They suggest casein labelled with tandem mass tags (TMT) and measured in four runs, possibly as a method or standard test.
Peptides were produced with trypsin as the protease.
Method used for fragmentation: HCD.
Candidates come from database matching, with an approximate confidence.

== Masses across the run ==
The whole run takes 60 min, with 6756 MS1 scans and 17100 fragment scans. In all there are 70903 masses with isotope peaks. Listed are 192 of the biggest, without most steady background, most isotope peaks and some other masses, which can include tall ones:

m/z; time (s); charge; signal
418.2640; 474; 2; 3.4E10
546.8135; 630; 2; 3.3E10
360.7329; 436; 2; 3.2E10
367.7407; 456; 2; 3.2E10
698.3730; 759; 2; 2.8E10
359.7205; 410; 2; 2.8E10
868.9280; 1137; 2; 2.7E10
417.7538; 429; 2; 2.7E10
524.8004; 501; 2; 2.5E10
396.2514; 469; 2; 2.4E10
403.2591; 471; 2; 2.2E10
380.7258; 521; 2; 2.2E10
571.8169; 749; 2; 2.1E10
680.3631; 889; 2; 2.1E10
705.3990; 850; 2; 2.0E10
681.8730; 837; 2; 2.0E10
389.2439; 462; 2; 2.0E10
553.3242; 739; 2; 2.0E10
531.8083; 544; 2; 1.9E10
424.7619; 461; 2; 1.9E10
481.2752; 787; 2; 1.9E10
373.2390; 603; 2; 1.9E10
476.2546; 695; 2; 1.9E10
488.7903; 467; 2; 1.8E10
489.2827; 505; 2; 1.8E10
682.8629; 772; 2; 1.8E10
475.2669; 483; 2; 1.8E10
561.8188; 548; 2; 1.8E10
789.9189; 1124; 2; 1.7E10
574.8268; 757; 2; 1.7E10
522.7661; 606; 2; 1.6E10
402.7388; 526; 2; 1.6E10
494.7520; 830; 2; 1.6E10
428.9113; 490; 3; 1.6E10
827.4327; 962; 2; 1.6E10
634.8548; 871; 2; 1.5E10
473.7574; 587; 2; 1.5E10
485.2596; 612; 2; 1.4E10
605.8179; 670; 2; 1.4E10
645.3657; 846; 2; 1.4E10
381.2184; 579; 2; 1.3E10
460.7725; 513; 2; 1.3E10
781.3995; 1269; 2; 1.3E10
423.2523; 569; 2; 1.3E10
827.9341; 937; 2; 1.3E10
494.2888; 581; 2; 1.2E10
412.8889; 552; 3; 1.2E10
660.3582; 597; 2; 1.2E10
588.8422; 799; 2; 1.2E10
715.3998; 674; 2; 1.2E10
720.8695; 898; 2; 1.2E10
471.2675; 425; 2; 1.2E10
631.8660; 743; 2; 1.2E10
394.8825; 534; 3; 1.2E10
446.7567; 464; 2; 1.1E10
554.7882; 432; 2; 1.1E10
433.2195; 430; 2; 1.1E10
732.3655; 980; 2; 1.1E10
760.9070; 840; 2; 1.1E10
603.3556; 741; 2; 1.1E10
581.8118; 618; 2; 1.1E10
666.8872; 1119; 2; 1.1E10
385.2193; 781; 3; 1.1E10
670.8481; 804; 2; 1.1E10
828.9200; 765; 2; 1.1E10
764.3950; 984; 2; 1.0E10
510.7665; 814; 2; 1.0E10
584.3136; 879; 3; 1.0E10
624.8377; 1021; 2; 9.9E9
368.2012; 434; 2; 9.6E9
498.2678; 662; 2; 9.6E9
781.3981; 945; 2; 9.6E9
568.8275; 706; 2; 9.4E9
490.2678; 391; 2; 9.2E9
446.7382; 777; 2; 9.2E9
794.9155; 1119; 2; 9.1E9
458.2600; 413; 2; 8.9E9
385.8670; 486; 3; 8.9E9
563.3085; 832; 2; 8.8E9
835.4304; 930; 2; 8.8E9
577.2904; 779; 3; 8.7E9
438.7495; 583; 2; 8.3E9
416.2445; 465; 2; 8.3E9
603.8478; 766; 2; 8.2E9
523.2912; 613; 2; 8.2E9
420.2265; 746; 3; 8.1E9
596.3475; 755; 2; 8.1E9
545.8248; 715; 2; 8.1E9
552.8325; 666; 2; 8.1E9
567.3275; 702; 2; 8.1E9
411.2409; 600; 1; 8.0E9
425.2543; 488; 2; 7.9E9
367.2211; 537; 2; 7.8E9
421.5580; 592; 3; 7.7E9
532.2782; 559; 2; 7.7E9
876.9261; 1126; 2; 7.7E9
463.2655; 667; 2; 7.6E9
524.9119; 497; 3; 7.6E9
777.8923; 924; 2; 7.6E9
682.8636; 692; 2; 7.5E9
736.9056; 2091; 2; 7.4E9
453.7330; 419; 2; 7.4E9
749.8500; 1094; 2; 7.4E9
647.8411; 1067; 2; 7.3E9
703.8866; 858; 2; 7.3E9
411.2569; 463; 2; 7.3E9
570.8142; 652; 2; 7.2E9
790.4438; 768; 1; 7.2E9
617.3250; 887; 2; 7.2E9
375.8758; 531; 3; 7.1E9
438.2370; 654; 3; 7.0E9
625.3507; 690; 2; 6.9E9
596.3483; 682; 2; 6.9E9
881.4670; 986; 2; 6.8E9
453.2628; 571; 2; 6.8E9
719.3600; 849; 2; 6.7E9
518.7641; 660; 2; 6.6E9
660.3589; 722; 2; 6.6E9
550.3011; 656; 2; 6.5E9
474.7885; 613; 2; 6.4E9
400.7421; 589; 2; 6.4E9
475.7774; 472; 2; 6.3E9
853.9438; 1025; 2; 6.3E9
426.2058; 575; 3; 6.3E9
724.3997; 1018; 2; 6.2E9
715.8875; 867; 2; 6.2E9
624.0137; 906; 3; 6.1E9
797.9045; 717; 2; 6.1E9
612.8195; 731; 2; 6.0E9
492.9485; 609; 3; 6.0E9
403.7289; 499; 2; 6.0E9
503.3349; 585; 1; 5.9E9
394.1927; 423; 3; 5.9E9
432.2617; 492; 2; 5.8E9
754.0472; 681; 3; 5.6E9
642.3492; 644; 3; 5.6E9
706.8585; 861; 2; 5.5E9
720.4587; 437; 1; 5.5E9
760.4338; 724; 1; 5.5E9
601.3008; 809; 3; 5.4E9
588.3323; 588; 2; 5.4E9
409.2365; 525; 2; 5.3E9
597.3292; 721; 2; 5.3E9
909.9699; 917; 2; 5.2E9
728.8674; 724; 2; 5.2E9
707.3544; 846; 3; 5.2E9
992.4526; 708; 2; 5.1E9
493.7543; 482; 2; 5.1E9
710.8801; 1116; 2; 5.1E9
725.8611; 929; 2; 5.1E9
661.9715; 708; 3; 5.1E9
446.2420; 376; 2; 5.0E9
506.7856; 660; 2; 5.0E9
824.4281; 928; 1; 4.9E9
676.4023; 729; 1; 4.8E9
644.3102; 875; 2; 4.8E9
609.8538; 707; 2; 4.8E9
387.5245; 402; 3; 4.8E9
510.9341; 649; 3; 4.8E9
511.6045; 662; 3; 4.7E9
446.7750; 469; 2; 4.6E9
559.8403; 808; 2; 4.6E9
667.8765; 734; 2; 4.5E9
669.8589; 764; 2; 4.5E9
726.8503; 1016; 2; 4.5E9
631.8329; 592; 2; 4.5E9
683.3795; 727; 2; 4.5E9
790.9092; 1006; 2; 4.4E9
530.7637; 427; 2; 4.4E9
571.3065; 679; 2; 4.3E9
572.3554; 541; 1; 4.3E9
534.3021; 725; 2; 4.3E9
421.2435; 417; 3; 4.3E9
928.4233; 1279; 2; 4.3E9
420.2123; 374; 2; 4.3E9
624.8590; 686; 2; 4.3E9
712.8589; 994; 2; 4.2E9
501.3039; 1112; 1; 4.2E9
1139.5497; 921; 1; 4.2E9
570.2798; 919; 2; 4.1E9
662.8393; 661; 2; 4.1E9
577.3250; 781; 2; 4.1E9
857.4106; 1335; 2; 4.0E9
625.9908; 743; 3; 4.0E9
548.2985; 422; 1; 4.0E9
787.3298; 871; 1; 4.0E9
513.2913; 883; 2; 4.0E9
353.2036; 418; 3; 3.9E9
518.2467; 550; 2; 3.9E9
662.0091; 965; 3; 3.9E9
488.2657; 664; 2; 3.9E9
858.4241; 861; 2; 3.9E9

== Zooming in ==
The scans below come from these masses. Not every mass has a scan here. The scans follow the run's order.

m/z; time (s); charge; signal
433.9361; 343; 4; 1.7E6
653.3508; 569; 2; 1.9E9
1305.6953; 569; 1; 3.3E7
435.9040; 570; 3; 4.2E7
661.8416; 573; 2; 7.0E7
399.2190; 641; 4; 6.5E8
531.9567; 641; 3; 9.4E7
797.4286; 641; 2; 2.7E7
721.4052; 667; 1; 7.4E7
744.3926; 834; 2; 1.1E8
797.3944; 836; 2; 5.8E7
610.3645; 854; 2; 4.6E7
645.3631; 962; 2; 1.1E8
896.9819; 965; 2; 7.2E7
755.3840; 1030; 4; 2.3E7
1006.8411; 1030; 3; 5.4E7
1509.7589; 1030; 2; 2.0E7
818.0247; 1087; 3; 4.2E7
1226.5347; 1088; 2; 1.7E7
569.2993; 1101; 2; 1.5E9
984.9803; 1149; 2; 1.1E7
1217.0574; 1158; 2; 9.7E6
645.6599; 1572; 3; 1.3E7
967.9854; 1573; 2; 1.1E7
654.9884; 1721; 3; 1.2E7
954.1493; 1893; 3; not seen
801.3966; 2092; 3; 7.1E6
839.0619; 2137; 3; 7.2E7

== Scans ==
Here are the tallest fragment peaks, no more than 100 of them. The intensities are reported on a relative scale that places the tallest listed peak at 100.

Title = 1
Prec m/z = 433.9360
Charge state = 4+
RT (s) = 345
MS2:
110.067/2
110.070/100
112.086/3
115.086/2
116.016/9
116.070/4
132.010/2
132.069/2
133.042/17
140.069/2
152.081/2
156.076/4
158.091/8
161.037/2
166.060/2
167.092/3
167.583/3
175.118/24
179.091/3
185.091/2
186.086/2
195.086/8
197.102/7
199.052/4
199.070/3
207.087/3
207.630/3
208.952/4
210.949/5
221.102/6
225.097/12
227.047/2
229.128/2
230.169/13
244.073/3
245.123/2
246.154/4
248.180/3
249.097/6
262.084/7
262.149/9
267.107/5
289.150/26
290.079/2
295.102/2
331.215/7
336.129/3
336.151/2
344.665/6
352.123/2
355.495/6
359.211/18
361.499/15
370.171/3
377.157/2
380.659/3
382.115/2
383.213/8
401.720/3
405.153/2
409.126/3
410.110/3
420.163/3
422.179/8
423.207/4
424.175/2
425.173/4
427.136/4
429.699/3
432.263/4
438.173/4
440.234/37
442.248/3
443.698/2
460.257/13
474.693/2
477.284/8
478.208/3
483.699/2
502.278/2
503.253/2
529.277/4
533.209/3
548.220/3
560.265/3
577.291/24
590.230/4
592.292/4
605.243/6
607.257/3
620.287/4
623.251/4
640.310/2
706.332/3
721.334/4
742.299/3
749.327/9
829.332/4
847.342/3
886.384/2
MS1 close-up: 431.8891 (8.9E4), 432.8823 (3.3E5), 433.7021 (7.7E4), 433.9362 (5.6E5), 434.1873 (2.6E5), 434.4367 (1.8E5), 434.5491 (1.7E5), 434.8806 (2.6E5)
Peak annotations: 110.07: Imm-H, 112.09: Imm-R-NH3, 133.04: Imm-C(cam), 158.09: y1-NH3+, 175.12: y1+, 186.09: GQ internal, 197.10: HS-CO internal, 207.09: HS-H2O internal, 225.10: HS internal, 230.17: intact tag, 244.07: TC[+57.0215]-H2O internal, 245.12: y2-NH3+, 262.08: TC[+57.0215] internal, 262.15: y2+, 267.11: y4-NH3++, 290.08: C[+57.0215]E internal, 331.22: a1+, 359.21: b1+, 380.66: y6++, 405.15: y3-NH3+, 409.13: C[+57.0215]EH-H2O internal, 422.18: y3+, 424.18: y7++, 427.14: C[+57.0215]EH internal, 432.26: a2+, 442.25: b2-H2O+, 443.70: b5++, 460.26: b2+, 478.21: b6-H2O++, 483.70: y8-H2O++, 533.21: y4-NH3+, 548.22: y9-H2O++, 590.23: y5-NH3+, 592.29: a3+, 607.26: y5+, 620.29: b3+, 721.33: a4+, 742.30: y6-H2O+, 749.33: b4+, 829.33: y7-H2O+, 847.34: y7+, 886.38: b5+
Leading candidate: [+229.1629]-ETC[+57.0215]EHSH[+15.9949]GQC[+57.0215]SR
Confidence: more likely than not, 70%
Could also be: another sequence or form, less likely, 30%

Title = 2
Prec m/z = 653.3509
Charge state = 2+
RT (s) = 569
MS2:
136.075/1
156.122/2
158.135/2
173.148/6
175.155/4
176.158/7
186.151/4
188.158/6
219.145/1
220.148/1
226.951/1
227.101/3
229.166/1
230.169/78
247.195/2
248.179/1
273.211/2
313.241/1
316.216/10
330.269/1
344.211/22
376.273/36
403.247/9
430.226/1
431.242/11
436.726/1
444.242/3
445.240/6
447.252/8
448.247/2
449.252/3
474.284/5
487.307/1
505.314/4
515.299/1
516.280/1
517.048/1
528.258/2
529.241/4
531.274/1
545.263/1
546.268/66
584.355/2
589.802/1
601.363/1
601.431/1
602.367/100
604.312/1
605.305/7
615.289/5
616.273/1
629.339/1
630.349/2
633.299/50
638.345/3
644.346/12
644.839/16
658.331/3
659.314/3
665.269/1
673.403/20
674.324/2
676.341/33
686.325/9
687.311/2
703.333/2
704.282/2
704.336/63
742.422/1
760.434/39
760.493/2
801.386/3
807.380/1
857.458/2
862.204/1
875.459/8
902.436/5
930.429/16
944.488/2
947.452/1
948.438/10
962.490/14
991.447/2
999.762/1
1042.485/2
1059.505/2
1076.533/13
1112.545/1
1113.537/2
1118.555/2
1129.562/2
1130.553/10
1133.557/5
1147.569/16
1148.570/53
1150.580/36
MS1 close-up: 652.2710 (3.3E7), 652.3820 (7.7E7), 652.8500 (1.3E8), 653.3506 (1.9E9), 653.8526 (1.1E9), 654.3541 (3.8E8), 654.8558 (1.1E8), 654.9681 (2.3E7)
Peak annotations: 227.10: PE internal, 230.17: intact tag, 316.22: a1+, 344.21: b1+, 376.27: y1+, 403.25: a2+, 431.24: b2+, 487.31: y2-H2O+, 505.31: y2+, 528.26: b3-H2O+, 529.24: b3-NH3+, 546.27: b3+, 584.36: y3-H2O+, 602.37: y3+, 605.31: a4+, 615.29: b4-H2O+, 616.27: b4-NH3+, 633.30: b4+, 644.35: prec-H2O++, 644.84: prec-NH3++, 673.40: y4+, 676.34: a5+, 686.33: b5-H2O+, 687.31: b5-NH3+, 704.34: b5+, 742.42: y5-H2O+, 760.43: y5+, 801.39: b6+, 857.46: y6-H2O+, 875.46: y6+, 902.44: a7+, 930.43: b7+, 944.49: y7-H2O+, 962.49: y7+
Leading candidate: [+229.1629]-NSDSAPEK[+229.1629]
Confidence: almost certain, 99%
Could also be: none

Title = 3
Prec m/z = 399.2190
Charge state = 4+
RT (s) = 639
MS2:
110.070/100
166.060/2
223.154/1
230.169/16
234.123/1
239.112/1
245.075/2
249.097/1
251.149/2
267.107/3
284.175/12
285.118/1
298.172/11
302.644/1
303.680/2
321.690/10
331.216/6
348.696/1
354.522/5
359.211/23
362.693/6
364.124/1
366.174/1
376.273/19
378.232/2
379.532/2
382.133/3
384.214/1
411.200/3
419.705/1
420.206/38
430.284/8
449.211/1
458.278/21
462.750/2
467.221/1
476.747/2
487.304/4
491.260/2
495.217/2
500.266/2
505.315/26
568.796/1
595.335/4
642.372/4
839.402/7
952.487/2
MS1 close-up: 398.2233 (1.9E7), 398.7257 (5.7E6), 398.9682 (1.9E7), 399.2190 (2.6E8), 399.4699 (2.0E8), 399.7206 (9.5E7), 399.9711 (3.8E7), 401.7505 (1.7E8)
Peak annotations: 110.07: Imm-H, 223.15: LH-CO internal, 230.17: intact tag, 239.11: HE-CO internal, 245.08: ED internal, 249.10: HE-H2O internal, 251.15: LH internal, 267.11: HE internal, 298.17: b3++, 321.69: y3++, 331.22: a1+, 359.21: b1+, 362.69: b4++, 364.12: HED-H2O internal, 366.17: VHE internal, 376.27: y1+, 378.23: y4++, 379.53: y7+++, 382.13: HED internal, 411.20: b5-H2O++, 420.21: b5++, 430.28: a2+, 458.28: b2+, 476.75: b6++, 487.30: y2-H2O+, 491.26: y6-H2O++, 495.22: HEDL internal, 500.27: y6++, 505.32: y2+, 568.80: y7++, 595.34: b3+, 642.37: y3+, 839.40: b5+, 952.49: b6+
Leading candidate: [+229.1629]-EVHEDLHEK[+229.1629]
Confidence: almost certain, 99%
Could also be: none

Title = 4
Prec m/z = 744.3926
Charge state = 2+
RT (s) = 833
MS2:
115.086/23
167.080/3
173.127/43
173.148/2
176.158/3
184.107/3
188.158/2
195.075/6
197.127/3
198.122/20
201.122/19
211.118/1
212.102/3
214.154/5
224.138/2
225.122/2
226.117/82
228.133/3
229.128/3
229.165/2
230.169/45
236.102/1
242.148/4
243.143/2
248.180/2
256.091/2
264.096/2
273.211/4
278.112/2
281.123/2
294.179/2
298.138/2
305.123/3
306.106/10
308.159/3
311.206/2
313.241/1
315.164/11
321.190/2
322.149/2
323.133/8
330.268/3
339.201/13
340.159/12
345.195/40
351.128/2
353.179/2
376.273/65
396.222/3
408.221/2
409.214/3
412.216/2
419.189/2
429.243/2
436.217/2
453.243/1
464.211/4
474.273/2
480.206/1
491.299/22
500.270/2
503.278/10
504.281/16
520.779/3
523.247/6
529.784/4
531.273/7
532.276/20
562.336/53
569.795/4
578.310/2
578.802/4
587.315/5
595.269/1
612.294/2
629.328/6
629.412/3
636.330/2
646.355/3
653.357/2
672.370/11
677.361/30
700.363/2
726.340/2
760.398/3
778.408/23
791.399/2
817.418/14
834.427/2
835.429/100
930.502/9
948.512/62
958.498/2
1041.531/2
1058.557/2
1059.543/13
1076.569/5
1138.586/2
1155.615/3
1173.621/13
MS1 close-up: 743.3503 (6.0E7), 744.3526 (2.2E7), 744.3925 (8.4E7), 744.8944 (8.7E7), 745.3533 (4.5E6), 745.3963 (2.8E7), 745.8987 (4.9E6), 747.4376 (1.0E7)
Peak annotations: 173.13: a2+, 184.11: NP-CO internal, 198.12: PQ-CO internal, 201.12: b2+, 212.10: NP internal, 214.15: QL-CO internal, 226.12: PQ internal, 228.13: LN internal, 230.17: intact tag, 242.15: QL internal, 298.14: b3-NH3+, 315.16: b3+, 339.20: PQL internal, 340.16: NPQ internal, 376.27: y1+, 396.22: PQLG internal, 409.21: y6-H2O++, 412.22: b4+, 453.24: LNPQ internal, 474.27: y2-NH3+, 491.30: y2+, 523.25: b5-NH3+, 529.78: y8-H2O++, 562.34: y3+, 578.31: y9-H2O++, 578.80: y9-NH3++, 587.32: y9++, 612.29: PQLGTD internal, 636.33: b6-NH3+, 653.36: b6+, 677.36: y4+, 760.40: y5-H2O+, 778.41: y5+, 817.42: y6-H2O+, 835.43: y6+, 930.50: y7-H2O+, 948.51: y7+, 1058.56: y8-H2O+, 1059.54: y8-NH3+, 1076.57: y8+, 1155.62: y9-H2O+, 1173.62: y9+
Leading candidate: SLNPQLGTDADK[+229.1629]
Confidence: almost certain, 99%
Could also be: none

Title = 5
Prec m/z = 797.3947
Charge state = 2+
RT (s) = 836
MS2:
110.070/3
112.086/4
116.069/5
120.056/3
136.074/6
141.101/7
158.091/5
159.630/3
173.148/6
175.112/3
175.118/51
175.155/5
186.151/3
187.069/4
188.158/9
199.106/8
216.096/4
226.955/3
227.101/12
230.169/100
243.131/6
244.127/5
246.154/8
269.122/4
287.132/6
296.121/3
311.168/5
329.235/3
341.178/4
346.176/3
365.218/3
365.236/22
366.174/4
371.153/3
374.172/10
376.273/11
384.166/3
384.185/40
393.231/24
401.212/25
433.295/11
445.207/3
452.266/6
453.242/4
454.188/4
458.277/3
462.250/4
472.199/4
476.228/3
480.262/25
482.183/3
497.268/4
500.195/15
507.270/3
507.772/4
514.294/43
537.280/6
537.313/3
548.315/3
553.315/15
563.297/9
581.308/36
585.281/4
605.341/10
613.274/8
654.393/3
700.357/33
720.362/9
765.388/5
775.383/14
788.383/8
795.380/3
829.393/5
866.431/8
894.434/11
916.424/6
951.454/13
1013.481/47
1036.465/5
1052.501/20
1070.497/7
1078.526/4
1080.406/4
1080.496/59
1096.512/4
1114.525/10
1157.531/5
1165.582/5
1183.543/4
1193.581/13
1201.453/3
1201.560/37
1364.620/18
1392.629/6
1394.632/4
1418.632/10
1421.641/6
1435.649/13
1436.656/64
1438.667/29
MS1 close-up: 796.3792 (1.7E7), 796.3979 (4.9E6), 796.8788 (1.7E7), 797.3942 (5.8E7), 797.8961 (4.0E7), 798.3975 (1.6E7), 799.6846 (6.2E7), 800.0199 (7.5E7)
Peak annotations: 112.09: Imm-R-NH3, 136.07: Imm-Y, 158.09: y1-NH3+, 175.12: y1+, 187.07: EG internal, 199.11: TP internal, 227.10: PE internal, 230.17: intact tag, 243.13: EI internal, 287.13: y2-NH3+, 365.24: a1+, 371.15: PSEG internal, 384.19: y3-NH3+, 393.23: b1+, 401.21: y3+, 452.27: a2+, 462.25: b2-H2O+, 480.26: b2+, 497.27: y4-NH3+, 500.20: PSEGE internal, 514.29: y4+, 553.32: a3+, 563.30: b3-H2O+, 581.31: b3+, 613.27: PSEGEI internal, 700.36: y6+, 765.39: b5+, 788.38: prec-H2O++, 829.39: y7+, 894.43: b6+, 916.42: y8+, 951.45: b7+, 1013.48: y9+, 1052.50: a8+, 1080.50: b8+, 1096.51: y10-H2O+, 1114.53: y10+, 1165.58: a9+, 1183.54: y11-H2O+, 1193.58: b9+, 1201.56: y11+
Leading candidate: [+229.1629]-YSTPSEGEIPER
Confidence: almost certain, 99%
Could also be: none

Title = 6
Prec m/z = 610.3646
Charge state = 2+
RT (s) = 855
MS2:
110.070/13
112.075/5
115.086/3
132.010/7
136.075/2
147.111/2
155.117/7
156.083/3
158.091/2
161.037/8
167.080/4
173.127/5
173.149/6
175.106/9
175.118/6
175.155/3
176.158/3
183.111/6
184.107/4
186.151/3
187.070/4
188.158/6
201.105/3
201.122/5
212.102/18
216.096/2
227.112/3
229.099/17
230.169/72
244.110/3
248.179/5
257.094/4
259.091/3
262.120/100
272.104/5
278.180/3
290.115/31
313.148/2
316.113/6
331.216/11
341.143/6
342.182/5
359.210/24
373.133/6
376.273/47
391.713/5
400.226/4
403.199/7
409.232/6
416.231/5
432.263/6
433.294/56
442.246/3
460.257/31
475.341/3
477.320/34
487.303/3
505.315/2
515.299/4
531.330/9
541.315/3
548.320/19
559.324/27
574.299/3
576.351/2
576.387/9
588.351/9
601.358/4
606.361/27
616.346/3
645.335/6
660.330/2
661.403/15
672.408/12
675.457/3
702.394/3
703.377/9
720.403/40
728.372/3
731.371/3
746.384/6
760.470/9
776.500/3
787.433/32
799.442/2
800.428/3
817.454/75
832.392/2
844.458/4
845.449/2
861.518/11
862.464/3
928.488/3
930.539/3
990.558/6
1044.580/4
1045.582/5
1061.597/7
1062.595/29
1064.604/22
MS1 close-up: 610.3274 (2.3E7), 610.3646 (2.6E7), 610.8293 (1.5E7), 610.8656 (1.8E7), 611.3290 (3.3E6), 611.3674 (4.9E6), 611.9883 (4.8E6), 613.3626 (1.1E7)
Peak annotations: 230.17: intact tag, 331.22: a1+, 359.21: b1+, 376.27: y1+, 432.26: a2+, 433.29: y2+, 442.25: b2-H2O+, 460.26: b2+, 531.33: a3+, 541.32: b3-H2O+, 548.32: y3+, 559.32: b3+, 601.36: prec-H2O++, 661.40: y4+, 672.41: b4+, 760.47: y5+, 787.43: b5+, 844.46: b6+, 861.52: y6+
Leading candidate: [+229.1629]-ETVIDGK[+229.1629]
Confidence: almost certain, 99%
Could also be: none

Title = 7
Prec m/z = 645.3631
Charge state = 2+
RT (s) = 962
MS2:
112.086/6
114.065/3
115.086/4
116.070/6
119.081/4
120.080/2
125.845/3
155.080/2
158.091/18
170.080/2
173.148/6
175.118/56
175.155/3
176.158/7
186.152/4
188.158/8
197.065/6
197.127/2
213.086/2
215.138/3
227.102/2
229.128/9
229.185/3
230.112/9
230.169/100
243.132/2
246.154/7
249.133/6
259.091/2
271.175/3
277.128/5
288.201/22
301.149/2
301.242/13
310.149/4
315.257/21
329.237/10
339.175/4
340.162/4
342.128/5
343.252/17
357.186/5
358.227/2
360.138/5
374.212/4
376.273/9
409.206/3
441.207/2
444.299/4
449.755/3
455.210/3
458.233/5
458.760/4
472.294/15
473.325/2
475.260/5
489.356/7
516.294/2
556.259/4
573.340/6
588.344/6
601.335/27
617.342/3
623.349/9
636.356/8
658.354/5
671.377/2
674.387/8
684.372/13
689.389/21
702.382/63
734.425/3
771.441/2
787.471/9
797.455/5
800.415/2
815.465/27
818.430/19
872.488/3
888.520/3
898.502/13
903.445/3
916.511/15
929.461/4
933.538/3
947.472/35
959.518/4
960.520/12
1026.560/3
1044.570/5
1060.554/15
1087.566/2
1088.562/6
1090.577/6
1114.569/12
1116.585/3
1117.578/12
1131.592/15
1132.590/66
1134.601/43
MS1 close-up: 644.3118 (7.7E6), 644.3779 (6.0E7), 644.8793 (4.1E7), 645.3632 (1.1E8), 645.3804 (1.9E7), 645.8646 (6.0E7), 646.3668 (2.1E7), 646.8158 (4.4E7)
Peak annotations: 112.09: Imm-R-NH3, 158.09: y1-NH3+, 175.12: y1+, 197.13: TI-H2O internal, 215.14: TI internal, 229.13: y2-NH3+, 230.11: TQ internal, 230.17: intact tag, 246.15: y2+, 259.09: EE internal, 301.15: TQA internal, 315.26: a1+, 342.13: EET-H2O internal, 343.25: b1+, 357.19: y3-NH3+, 360.14: EET internal, 374.21: y3+, 444.30: a2+, 458.23: y4-NH3+, 472.29: b2+, 475.26: y4+, 573.34: a3+, 588.34: y5+, 601.34: b3+, 636.36: prec-H2O++, 671.38: y6-H2O+, 674.39: a4+, 684.37: b4-H2O+, 689.39: y6+, 702.38: b4+, 787.47: a5+, 797.46: b5-H2O+, 800.42: y7-H2O+, 815.47: b5+, 818.43: y7+, 888.52: a6+, 898.50: b6-H2O+, 916.51: b6+, 929.46: y8-H2O+, 947.47: y8+, 1026.56: b7-H2O+, 1044.57: b7+
Leading candidate: [+229.1629]-IEETITQAR
Confidence: about even, 50%
Could also be: [+229.1629]-LEETITQAR, about even, 50%
The sequence fits with Ile and with Leu.

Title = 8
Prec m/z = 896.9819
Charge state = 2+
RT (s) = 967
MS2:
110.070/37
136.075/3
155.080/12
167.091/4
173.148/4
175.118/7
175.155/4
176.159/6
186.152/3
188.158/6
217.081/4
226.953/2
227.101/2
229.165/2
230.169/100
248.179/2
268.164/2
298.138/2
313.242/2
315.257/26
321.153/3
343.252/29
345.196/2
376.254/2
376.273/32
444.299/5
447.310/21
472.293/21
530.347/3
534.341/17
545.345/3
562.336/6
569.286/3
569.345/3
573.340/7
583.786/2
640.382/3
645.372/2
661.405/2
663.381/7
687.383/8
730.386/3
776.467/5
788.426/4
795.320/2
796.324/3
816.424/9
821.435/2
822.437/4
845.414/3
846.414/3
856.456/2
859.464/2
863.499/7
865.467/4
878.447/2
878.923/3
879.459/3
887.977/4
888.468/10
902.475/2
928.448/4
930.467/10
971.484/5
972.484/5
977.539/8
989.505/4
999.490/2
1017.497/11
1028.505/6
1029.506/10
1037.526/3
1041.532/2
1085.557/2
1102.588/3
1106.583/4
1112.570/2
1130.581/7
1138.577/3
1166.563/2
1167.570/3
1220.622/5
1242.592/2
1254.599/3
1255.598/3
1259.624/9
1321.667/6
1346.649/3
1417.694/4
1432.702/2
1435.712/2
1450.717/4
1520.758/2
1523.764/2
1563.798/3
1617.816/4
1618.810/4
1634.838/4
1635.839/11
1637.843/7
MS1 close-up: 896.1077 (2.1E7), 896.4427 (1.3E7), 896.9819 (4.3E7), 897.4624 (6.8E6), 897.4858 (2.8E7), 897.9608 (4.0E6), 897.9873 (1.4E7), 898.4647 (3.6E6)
Peak annotations: 217.08: ES internal, 230.17: intact tag, 315.26: a1+, 343.25: b1+, 376.27: y1+, 444.30: a2+, 447.31: y2+, 472.29: b2+, 534.34: y3+, 545.35: a3+, 573.34: b3+, 645.37: y4-H2O+, 663.38: y4+, 687.38: b4+, 776.47: y5+, 788.43: a5+, 816.42: b5+, 863.50: y6+, 887.98: prec-H2O++, 888.47: prec-NH3++, 902.48: a6+, 930.47: b6+, 977.54: y7+, 989.51: a7+, 999.49: b7-H2O+, 1017.50: b7+, 1102.59: a8+, 1106.58: y8+, 1112.57: b8-H2O+, 1130.58: b8+, 1220.62: y9+, 1242.59: b9-NH3+, 1259.62: b9+, 1321.67: y10+, 1346.65: b10+, 1417.69: b11+, 1432.70: y11-H2O+, 1450.72: y11+
Leading candidate: [+229.1629]-IETNENSLESAK[+229.1629]
Confidence: almost certain, 99%
Could also be: none

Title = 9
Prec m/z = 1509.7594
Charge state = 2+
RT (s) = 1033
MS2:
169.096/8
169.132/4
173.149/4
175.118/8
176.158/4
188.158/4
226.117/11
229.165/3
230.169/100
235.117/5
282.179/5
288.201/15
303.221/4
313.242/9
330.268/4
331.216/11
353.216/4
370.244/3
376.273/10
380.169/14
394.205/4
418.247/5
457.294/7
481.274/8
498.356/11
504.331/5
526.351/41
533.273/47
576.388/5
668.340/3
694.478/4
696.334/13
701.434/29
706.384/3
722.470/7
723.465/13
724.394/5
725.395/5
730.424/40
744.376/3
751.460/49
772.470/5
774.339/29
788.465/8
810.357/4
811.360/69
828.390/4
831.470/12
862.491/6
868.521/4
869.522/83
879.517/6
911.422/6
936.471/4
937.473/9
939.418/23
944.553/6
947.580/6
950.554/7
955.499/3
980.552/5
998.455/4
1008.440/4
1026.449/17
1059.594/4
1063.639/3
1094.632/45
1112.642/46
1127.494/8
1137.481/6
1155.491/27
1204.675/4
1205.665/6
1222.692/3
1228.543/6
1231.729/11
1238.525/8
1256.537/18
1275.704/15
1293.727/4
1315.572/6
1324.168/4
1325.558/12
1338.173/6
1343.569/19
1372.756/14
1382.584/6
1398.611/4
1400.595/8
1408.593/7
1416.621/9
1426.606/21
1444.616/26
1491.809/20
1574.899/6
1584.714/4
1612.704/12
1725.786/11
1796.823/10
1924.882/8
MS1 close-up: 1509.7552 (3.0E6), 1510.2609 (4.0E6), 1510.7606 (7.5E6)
Peak annotations: 169.10: PA internal, 226.12: QP internal, 230.17: intact tag, 282.18: PAL internal, 303.22: a1+, 331.22: b1+, 353.22: PALA internal, 394.21: PQPA internal, 418.25: b2+, 481.27: PALAQ internal, 526.35: PAK[+229.1629] internal, 533.27: b3+, 668.34: a4+, 696.33: b4+, 701.43: y4+, 722.47: PAK[+229.1629]PV internal, 730.42: y12-H2O++, 751.46: PQPAK[+229.1629] internal, 772.47: y5+, 811.36: b5+, 869.52: y6+, 911.42: a6+, 939.42: b6+, 980.55: y7-NH3+, 998.46: a7+, 1008.44: b7-H2O+, 1026.45: b7+, 1094.63: y8+, 1127.49: a8+, 1137.48: b8-H2O+, 1155.49: b8+, 1204.68: y9-H2O+, 1205.67: y9-NH3+, 1222.69: y9+, 1228.54: a9+, 1238.53: b9-H2O+, 1256.54: b9+, 1275.70: y10-H2O+, 1293.73: y10+, 1315.57: a10+, 1325.56: b10-H2O+, 1338.17: b21++, 1343.57: b10+, 1416.62: a11+, 1426.61: b11-H2O+, 1444.62: b11+, 1574.90: y13+, 1584.71: a13+, 1612.70: b13+, 1725.79: b14+, 1796.82: b15+, 1924.88: b16+
Leading candidate: [+229.1629]-TSDYDQSETSTPALAQPQPAK[+229.1629]PVE
Confidence: almost certain, 99%
Could also be: none

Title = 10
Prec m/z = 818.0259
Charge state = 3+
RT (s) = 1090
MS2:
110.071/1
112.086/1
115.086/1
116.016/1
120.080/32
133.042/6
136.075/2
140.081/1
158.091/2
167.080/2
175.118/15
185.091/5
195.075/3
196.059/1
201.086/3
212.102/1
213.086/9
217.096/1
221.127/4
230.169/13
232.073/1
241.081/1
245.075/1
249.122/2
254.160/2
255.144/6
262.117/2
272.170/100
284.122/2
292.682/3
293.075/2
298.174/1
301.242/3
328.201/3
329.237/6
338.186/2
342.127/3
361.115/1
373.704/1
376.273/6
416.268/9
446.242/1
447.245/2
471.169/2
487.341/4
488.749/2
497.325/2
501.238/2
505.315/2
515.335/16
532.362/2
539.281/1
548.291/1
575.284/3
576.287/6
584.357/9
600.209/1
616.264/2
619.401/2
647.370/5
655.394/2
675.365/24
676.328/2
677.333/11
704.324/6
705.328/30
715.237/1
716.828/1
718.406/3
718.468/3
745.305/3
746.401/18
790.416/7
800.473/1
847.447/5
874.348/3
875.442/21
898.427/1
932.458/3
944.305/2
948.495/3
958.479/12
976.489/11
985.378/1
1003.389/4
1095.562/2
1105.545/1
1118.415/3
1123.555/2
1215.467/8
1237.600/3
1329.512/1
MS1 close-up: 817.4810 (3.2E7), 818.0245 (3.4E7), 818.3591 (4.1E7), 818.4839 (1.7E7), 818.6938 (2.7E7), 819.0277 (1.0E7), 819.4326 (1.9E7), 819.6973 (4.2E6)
Peak annotations: 112.09: Imm-R-NH3, 120.08: Imm-F, 133.04: Imm-C(cam), 158.09: y1-NH3+, 175.12: y1+, 185.09: PD-CO internal, 201.09: AE internal, 212.10: NP internal, 213.09: PD internal, 221.13: TF-CO internal, 230.17: intact tag, 232.07: C[+57.0215]A internal, 245.08: DE internal, 249.12: TF internal, 254.16: y2-H2O+, 255.14: y2-NH3+, 262.12: FN internal, 272.17: y2+, 301.24: a1+, 329.24: b1+, 342.13: PDE internal, 361.12: C[+57.0215]AE internal, 416.27: b2+, 471.17: PDEE internal, 487.34: a3+, 497.33: b3-H2O+, 501.24: y4+, 515.34: b3+, 600.21: PDEEE internal, 616.26: y5+, 647.37: a4+, 675.37: b4+, 715.24: PDEEED internal, 718.41: a5+, 745.31: y6+, 746.40: b5+, 847.45: a6+, 874.35: y7+, 875.44: b6+, 948.50: a7+, 958.48: b7-H2O+, 976.49: b7+, 985.38: y8-H2O+, 1003.39: y8+, 1095.56: a8+, 1105.55: b8-H2O+, 1118.42: y9+, 1123.56: b8+, 1215.47: y10+, 1237.60: b9+, 1329.51: y11+
Leading candidate: [+229.1629]-VSVC[+57.0215]AETFNPDEEEDNDPR
Confidence: almost certain, 99%
Could also be: none

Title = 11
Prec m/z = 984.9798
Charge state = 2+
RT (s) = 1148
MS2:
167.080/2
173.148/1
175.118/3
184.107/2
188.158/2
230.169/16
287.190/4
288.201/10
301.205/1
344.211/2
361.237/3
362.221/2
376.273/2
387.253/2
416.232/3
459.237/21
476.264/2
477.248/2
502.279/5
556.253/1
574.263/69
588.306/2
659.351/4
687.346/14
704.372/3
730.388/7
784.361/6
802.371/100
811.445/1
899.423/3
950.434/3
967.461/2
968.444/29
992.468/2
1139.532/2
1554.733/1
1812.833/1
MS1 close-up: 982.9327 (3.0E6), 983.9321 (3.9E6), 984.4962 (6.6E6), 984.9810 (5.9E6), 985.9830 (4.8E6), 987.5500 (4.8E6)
Peak annotations: 175.12: y1+, 230.17: intact tag, 288.20: y2+, 301.21: b1+, 416.23: b2+, 588.31: y6+, 992.47: b8+, 1139.53: b9+
Leading candidate: [+229.1629]-ADTGTTSEFIEAGGDIR
Confidence: highly likely, 90%
Could also be: none

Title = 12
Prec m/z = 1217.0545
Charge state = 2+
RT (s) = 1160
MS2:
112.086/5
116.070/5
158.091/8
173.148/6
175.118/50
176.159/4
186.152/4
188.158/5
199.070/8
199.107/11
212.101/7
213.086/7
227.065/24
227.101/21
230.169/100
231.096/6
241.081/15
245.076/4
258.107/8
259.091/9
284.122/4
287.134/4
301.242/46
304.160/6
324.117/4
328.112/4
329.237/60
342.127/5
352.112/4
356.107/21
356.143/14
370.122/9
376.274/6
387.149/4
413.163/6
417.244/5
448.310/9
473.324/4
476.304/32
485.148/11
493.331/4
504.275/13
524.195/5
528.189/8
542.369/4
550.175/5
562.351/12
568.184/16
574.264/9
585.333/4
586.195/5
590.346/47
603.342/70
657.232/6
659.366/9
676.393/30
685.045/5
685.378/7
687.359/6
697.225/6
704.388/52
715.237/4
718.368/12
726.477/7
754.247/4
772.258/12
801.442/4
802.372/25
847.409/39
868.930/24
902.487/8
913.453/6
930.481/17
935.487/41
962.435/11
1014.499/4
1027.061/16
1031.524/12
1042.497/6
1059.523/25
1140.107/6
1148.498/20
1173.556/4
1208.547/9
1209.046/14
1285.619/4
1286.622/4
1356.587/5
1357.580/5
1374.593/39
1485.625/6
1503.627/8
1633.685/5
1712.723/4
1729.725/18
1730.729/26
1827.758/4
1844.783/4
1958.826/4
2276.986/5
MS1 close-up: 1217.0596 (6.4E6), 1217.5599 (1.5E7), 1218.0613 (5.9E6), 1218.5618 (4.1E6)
Peak annotations: 112.09: Imm-R-NH3, 158.09: y1-NH3+, 175.12: y1+, 199.11: PE-CO internal, 212.10: NP internal, 227.07: ED-H2O internal, 227.10: PE internal, 230.17: intact tag, 231.10: EE-CO internal, 241.08: EE-H2O internal, 245.08: ED internal, 259.09: EE internal, 284.12: PEG internal, 287.13: y2-NH3+, 301.24: a1+, 304.16: y2+, 329.24: b1+, 356.14: PEE internal, 413.16: EPEG internal, 417.24: y3+, 448.31: a2+, 476.30: b2+, 504.28: y4+, 528.19: PEGED internal, 562.35: a3+, 585.33: y5-H2O+, 590.35: b3+, 603.34: y5+, 657.23: PEGEDE internal, 676.39: a4+, 687.36: b4-NH3+, 704.39: b4+, 718.37: y6+, 801.44: b5+, 847.41: y7+, 902.49: a6+, 913.45: b6-NH3+, 930.48: b6+, 962.44: y8+, 1031.52: a7+, 1042.50: b7-NH3+, 1059.52: b7+, 1148.50: y10+, 1208.55: prec-NH3++, 1209.05: prec-NH3++ M+1, 1285.62: b9+, 1286.62: b9+ M+1, 1356.59: y12-H2O+, 1357.58: y12-H2O+ M+1, 1374.59: y12+, 1485.63: y13-H2O+, 1503.63: y13+, 1729.73: y15+, 1730.73: y15+ M+1
Leading candidate: [+229.1629]-VFNNPEEPEGEDEDVSLER
Confidence: almost certain, 99%
Could also be: none

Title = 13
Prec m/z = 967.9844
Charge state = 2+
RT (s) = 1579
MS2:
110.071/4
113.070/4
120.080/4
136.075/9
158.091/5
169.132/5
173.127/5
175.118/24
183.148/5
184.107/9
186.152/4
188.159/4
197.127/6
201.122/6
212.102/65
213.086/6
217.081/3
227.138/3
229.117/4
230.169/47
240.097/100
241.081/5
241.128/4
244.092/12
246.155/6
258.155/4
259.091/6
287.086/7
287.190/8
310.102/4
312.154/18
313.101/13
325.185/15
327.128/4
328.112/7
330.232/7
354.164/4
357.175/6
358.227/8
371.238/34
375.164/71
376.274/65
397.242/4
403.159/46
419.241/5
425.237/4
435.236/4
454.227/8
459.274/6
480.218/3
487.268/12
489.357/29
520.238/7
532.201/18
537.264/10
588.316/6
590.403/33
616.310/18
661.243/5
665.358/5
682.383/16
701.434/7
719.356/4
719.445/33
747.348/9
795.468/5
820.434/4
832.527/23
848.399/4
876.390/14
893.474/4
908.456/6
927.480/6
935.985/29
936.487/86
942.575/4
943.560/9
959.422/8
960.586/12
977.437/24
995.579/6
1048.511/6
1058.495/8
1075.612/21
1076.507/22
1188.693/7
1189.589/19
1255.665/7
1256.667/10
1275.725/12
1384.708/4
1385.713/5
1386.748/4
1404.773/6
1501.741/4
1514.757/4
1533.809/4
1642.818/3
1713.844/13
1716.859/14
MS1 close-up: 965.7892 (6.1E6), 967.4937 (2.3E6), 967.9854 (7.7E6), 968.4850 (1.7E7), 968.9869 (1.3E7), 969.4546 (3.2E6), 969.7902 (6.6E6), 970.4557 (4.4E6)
Peak annotations: 158.09: y1-NH3+, 175.12: y1+, 230.17: intact tag, 258.16: y2-CH4SO+, 287.19: b1+, 330.23: a2+, 358.23: b2+, 371.24: y3-CH4SO+, 435.24: y3+, 459.27: a3+, 487.27: b3+, 588.32: a4+, 616.31: b4+, 682.38: y6-CH4SO+, 719.36: a5+, 747.35: b5+, 795.47: y7-CH4SO+, 848.40: a6+, 876.39: b6+, 935.99: prec-CH4SO++, 959.42: b7-H2O+, 977.44: b7+, 995.58: y9-CH4SO+, 1048.51: a8+, 1058.50: b8-H2O+, 1076.51: b8+, 1189.59: b9+, 1255.67: y11-CH4SO+, 1256.67: y11-CH4SO+ M+1, 1384.71: y12-CH4SO+, 1385.71: b11+
Leading candidate: [+229.1629]-GAEEMETVIPVDIM[+15.9949]R
Confidence: highly likely, 90%
Could also be: none

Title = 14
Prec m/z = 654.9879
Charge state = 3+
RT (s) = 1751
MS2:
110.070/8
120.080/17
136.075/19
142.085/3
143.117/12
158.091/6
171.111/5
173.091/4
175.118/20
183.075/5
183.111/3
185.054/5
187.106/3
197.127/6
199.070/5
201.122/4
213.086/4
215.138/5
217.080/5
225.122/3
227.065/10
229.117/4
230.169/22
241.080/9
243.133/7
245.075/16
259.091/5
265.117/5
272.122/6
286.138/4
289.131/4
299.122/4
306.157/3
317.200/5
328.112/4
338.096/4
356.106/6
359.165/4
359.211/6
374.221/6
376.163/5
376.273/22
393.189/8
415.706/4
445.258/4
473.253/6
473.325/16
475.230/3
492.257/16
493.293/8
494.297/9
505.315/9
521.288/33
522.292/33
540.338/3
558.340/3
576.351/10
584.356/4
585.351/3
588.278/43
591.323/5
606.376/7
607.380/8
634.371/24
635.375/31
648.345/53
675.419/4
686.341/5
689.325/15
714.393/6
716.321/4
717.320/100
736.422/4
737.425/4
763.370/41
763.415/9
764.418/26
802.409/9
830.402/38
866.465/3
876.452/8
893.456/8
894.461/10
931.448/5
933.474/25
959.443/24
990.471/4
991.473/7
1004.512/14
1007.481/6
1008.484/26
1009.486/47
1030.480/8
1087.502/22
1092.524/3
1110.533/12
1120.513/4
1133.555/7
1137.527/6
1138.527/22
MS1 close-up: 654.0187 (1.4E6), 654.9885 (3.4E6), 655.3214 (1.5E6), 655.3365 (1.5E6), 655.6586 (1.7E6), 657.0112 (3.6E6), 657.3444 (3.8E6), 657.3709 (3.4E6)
Peak annotations: 158.09: y1-NH3+, 175.12: y1+, 230.17: intact tag, 272.12: DGV internal, 286.14: GID internal, 289.13: y2-NH3+, 306.16: y2+, 359.21: b1+, 376.16: y3-NH3+, 393.19: y3+, 445.26: a2+, 473.25: b2+, 475.23: y4-NH3+, 492.26: y4+, 588.28: b3+, 591.32: y5+, 648.35: y6+, 689.33: a4+, 717.32: b4+, 763.37: y7+, 802.41: a5+, 830.40: b5+, 876.45: y8+, 931.45: a6+, 933.47: y9+, 959.44: b6+, 1004.51: y10+, 1030.48: b7+, 1087.50: b8+, 1133.56: y11+
Leading candidate: [+229.1629]-ENDEIEAGIDGVVSMR
Confidence: almost certain, 99%
Could also be: none

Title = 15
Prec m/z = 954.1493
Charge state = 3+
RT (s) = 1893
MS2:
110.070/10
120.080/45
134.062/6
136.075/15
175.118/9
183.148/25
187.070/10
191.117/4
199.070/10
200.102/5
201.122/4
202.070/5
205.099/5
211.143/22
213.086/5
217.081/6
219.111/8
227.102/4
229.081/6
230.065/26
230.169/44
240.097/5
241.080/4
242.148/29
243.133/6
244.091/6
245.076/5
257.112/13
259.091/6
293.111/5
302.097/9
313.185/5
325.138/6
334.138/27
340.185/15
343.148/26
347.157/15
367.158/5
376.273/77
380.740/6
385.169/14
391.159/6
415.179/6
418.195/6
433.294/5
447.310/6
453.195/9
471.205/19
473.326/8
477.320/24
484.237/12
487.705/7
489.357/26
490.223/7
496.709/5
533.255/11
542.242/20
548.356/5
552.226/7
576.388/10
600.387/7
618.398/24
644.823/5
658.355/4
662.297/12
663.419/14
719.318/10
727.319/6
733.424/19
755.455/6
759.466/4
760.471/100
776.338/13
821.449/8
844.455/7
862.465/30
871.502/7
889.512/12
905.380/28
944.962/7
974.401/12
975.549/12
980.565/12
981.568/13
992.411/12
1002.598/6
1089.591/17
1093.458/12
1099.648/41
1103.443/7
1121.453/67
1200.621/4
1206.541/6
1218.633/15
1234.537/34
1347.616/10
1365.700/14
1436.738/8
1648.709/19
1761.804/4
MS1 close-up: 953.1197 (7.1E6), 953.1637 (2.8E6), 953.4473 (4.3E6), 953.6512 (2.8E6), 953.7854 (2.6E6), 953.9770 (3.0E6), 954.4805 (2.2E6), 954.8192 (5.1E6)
Peak annotations: 230.17: intact tag, 244.09: EGG internal, 302.10: GDE internal, 340.19: PLE internal, 376.27: y1+, 380.74: y5++, 415.18: LGED internal, 477.32: y2+, 533.26: b3+, 576.39: y3+, 662.30: b4+, 663.42: y4+, 719.32: b5+, 760.47: y5+, 776.34: b6+, 871.50: y6-H2O+, 889.51: y6+, 905.38: b7+, 974.40: b8-H2O+, 992.41: b8+, 1002.60: y7+, 1093.46: a9+, 1099.65: y8+, 1103.44: b9-H2O+, 1121.45: b9+, 1206.54: a10+, 1234.54: b10+, 1347.62: b11+, 1648.71: b14+, 1761.80: b15+
Leading candidate: [+229.1629]-MGDEGGESELLGEDLPLEPSVTK[+229.1629]
Confidence: almost certain, 99%
Could also be: none

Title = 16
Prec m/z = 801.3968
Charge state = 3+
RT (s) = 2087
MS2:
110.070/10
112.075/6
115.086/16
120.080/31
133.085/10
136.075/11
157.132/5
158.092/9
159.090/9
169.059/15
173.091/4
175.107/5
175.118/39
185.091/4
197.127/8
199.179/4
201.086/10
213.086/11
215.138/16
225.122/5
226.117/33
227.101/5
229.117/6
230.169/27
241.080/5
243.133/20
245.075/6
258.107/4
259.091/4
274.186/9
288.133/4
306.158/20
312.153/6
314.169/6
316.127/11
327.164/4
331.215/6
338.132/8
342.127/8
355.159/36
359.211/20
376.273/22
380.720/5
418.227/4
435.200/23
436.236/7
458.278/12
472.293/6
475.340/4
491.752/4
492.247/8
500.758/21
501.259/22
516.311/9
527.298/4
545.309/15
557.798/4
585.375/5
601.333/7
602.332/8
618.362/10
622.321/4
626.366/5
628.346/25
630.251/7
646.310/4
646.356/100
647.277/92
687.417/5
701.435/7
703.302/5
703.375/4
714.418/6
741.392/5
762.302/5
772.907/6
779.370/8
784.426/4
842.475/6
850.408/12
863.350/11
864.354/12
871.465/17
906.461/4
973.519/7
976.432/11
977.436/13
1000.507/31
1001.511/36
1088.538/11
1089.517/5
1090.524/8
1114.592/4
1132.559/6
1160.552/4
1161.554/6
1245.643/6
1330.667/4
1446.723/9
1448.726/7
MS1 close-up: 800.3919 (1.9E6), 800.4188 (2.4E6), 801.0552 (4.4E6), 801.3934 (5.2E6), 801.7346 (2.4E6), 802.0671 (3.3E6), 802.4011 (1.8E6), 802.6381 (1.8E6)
Peak annotations: 158.09: y1-NH3+, 175.12: y1+, 230.17: intact tag, 306.16: y2+, 314.17: LEA internal, 327.16: TPQ internal, 331.22: a1+, 342.13: PDE internal, 355.16: PQE internal, 359.21: b1+, 435.20: y3+, 458.28: b2+, 527.30: b3-H2O+, 545.31: b3+, 618.36: a4+, 628.35: b4-H2O+, 630.25: y5-NH3+, 646.36: b4+, 647.28: y5+, 762.30: y6+, 863.35: y7+, 864.35: y7+ M+1, 871.47: b6+, 976.43: y8+, 977.44: y8+ M+1, 1000.51: b7+, 1001.51: b7+ M+1, 1089.52: y9+, 1160.55: y10+, 1161.55: y10+ M+1
Leading candidate: [+229.1629]-EVSTPQELEALITDPDEMR
Confidence: almost certain, 99%
Could also be: none

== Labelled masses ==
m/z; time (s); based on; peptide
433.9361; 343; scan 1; [+229.1629]-ETC[+57.0215]EHSH[+15.9949]GQC[+57.0215]SR (uncertain)
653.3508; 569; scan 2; [+229.1629]-NSDSAPEK[+229.1629]
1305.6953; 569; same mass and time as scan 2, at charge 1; [+229.1629]-NSDSAPEK[+229.1629]
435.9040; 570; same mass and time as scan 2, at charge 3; [+229.1629]-NSDSAPEK[+229.1629]
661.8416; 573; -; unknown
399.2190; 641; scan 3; [+229.1629]-EVHEDLHEK[+229.1629]
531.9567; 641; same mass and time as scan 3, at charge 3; [+229.1629]-EVHEDLHEK[+229.1629]
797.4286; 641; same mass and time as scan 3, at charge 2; [+229.1629]-EVHEDLHEK[+229.1629]
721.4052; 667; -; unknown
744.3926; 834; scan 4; SLNPQLGTDADK[+229.1629]
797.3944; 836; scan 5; [+229.1629]-YSTPSEGEIPER
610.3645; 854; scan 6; [+229.1629]-ETVIDGK[+229.1629]
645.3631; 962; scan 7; [+229.1629]-IEETITQAR (I or L uncertain)
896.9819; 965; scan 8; [+229.1629]-IETNENSLESAK[+229.1629]
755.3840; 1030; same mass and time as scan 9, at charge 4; [+229.1629]-TSDYDQSETSTPALAQPQPAK[+229.1629]PVE
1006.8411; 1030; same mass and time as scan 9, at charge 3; [+229.1629]-TSDYDQSETSTPALAQPQPAK[+229.1629]PVE
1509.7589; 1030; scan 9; [+229.1629]-TSDYDQSETSTPALAQPQPAK[+229.1629]PVE
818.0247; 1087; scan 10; [+229.1629]-VSVC[+57.0215]AETFNPDEEEDNDPR
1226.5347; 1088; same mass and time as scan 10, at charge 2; [+229.1629]-VSVC[+57.0215]AETFNPDEEEDNDPR
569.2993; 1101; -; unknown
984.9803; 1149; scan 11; [+229.1629]-ADTGTTSEFIEAGGDIR
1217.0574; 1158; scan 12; [+229.1629]-VFNNPEEPEGEDEDVSLER
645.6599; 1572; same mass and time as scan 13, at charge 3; [+229.1629]-GAEEMETVIPVDIM[+15.9949]R
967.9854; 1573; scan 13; [+229.1629]-GAEEMETVIPVDIM[+15.9949]R
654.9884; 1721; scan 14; [+229.1629]-ENDEIEAGIDGVVSMR
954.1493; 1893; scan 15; [+229.1629]-MGDEGGESELLGEDLPLEPSVTK[+229.1629]
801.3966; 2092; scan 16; [+229.1629]-EVSTPQELEALITDPDEMR
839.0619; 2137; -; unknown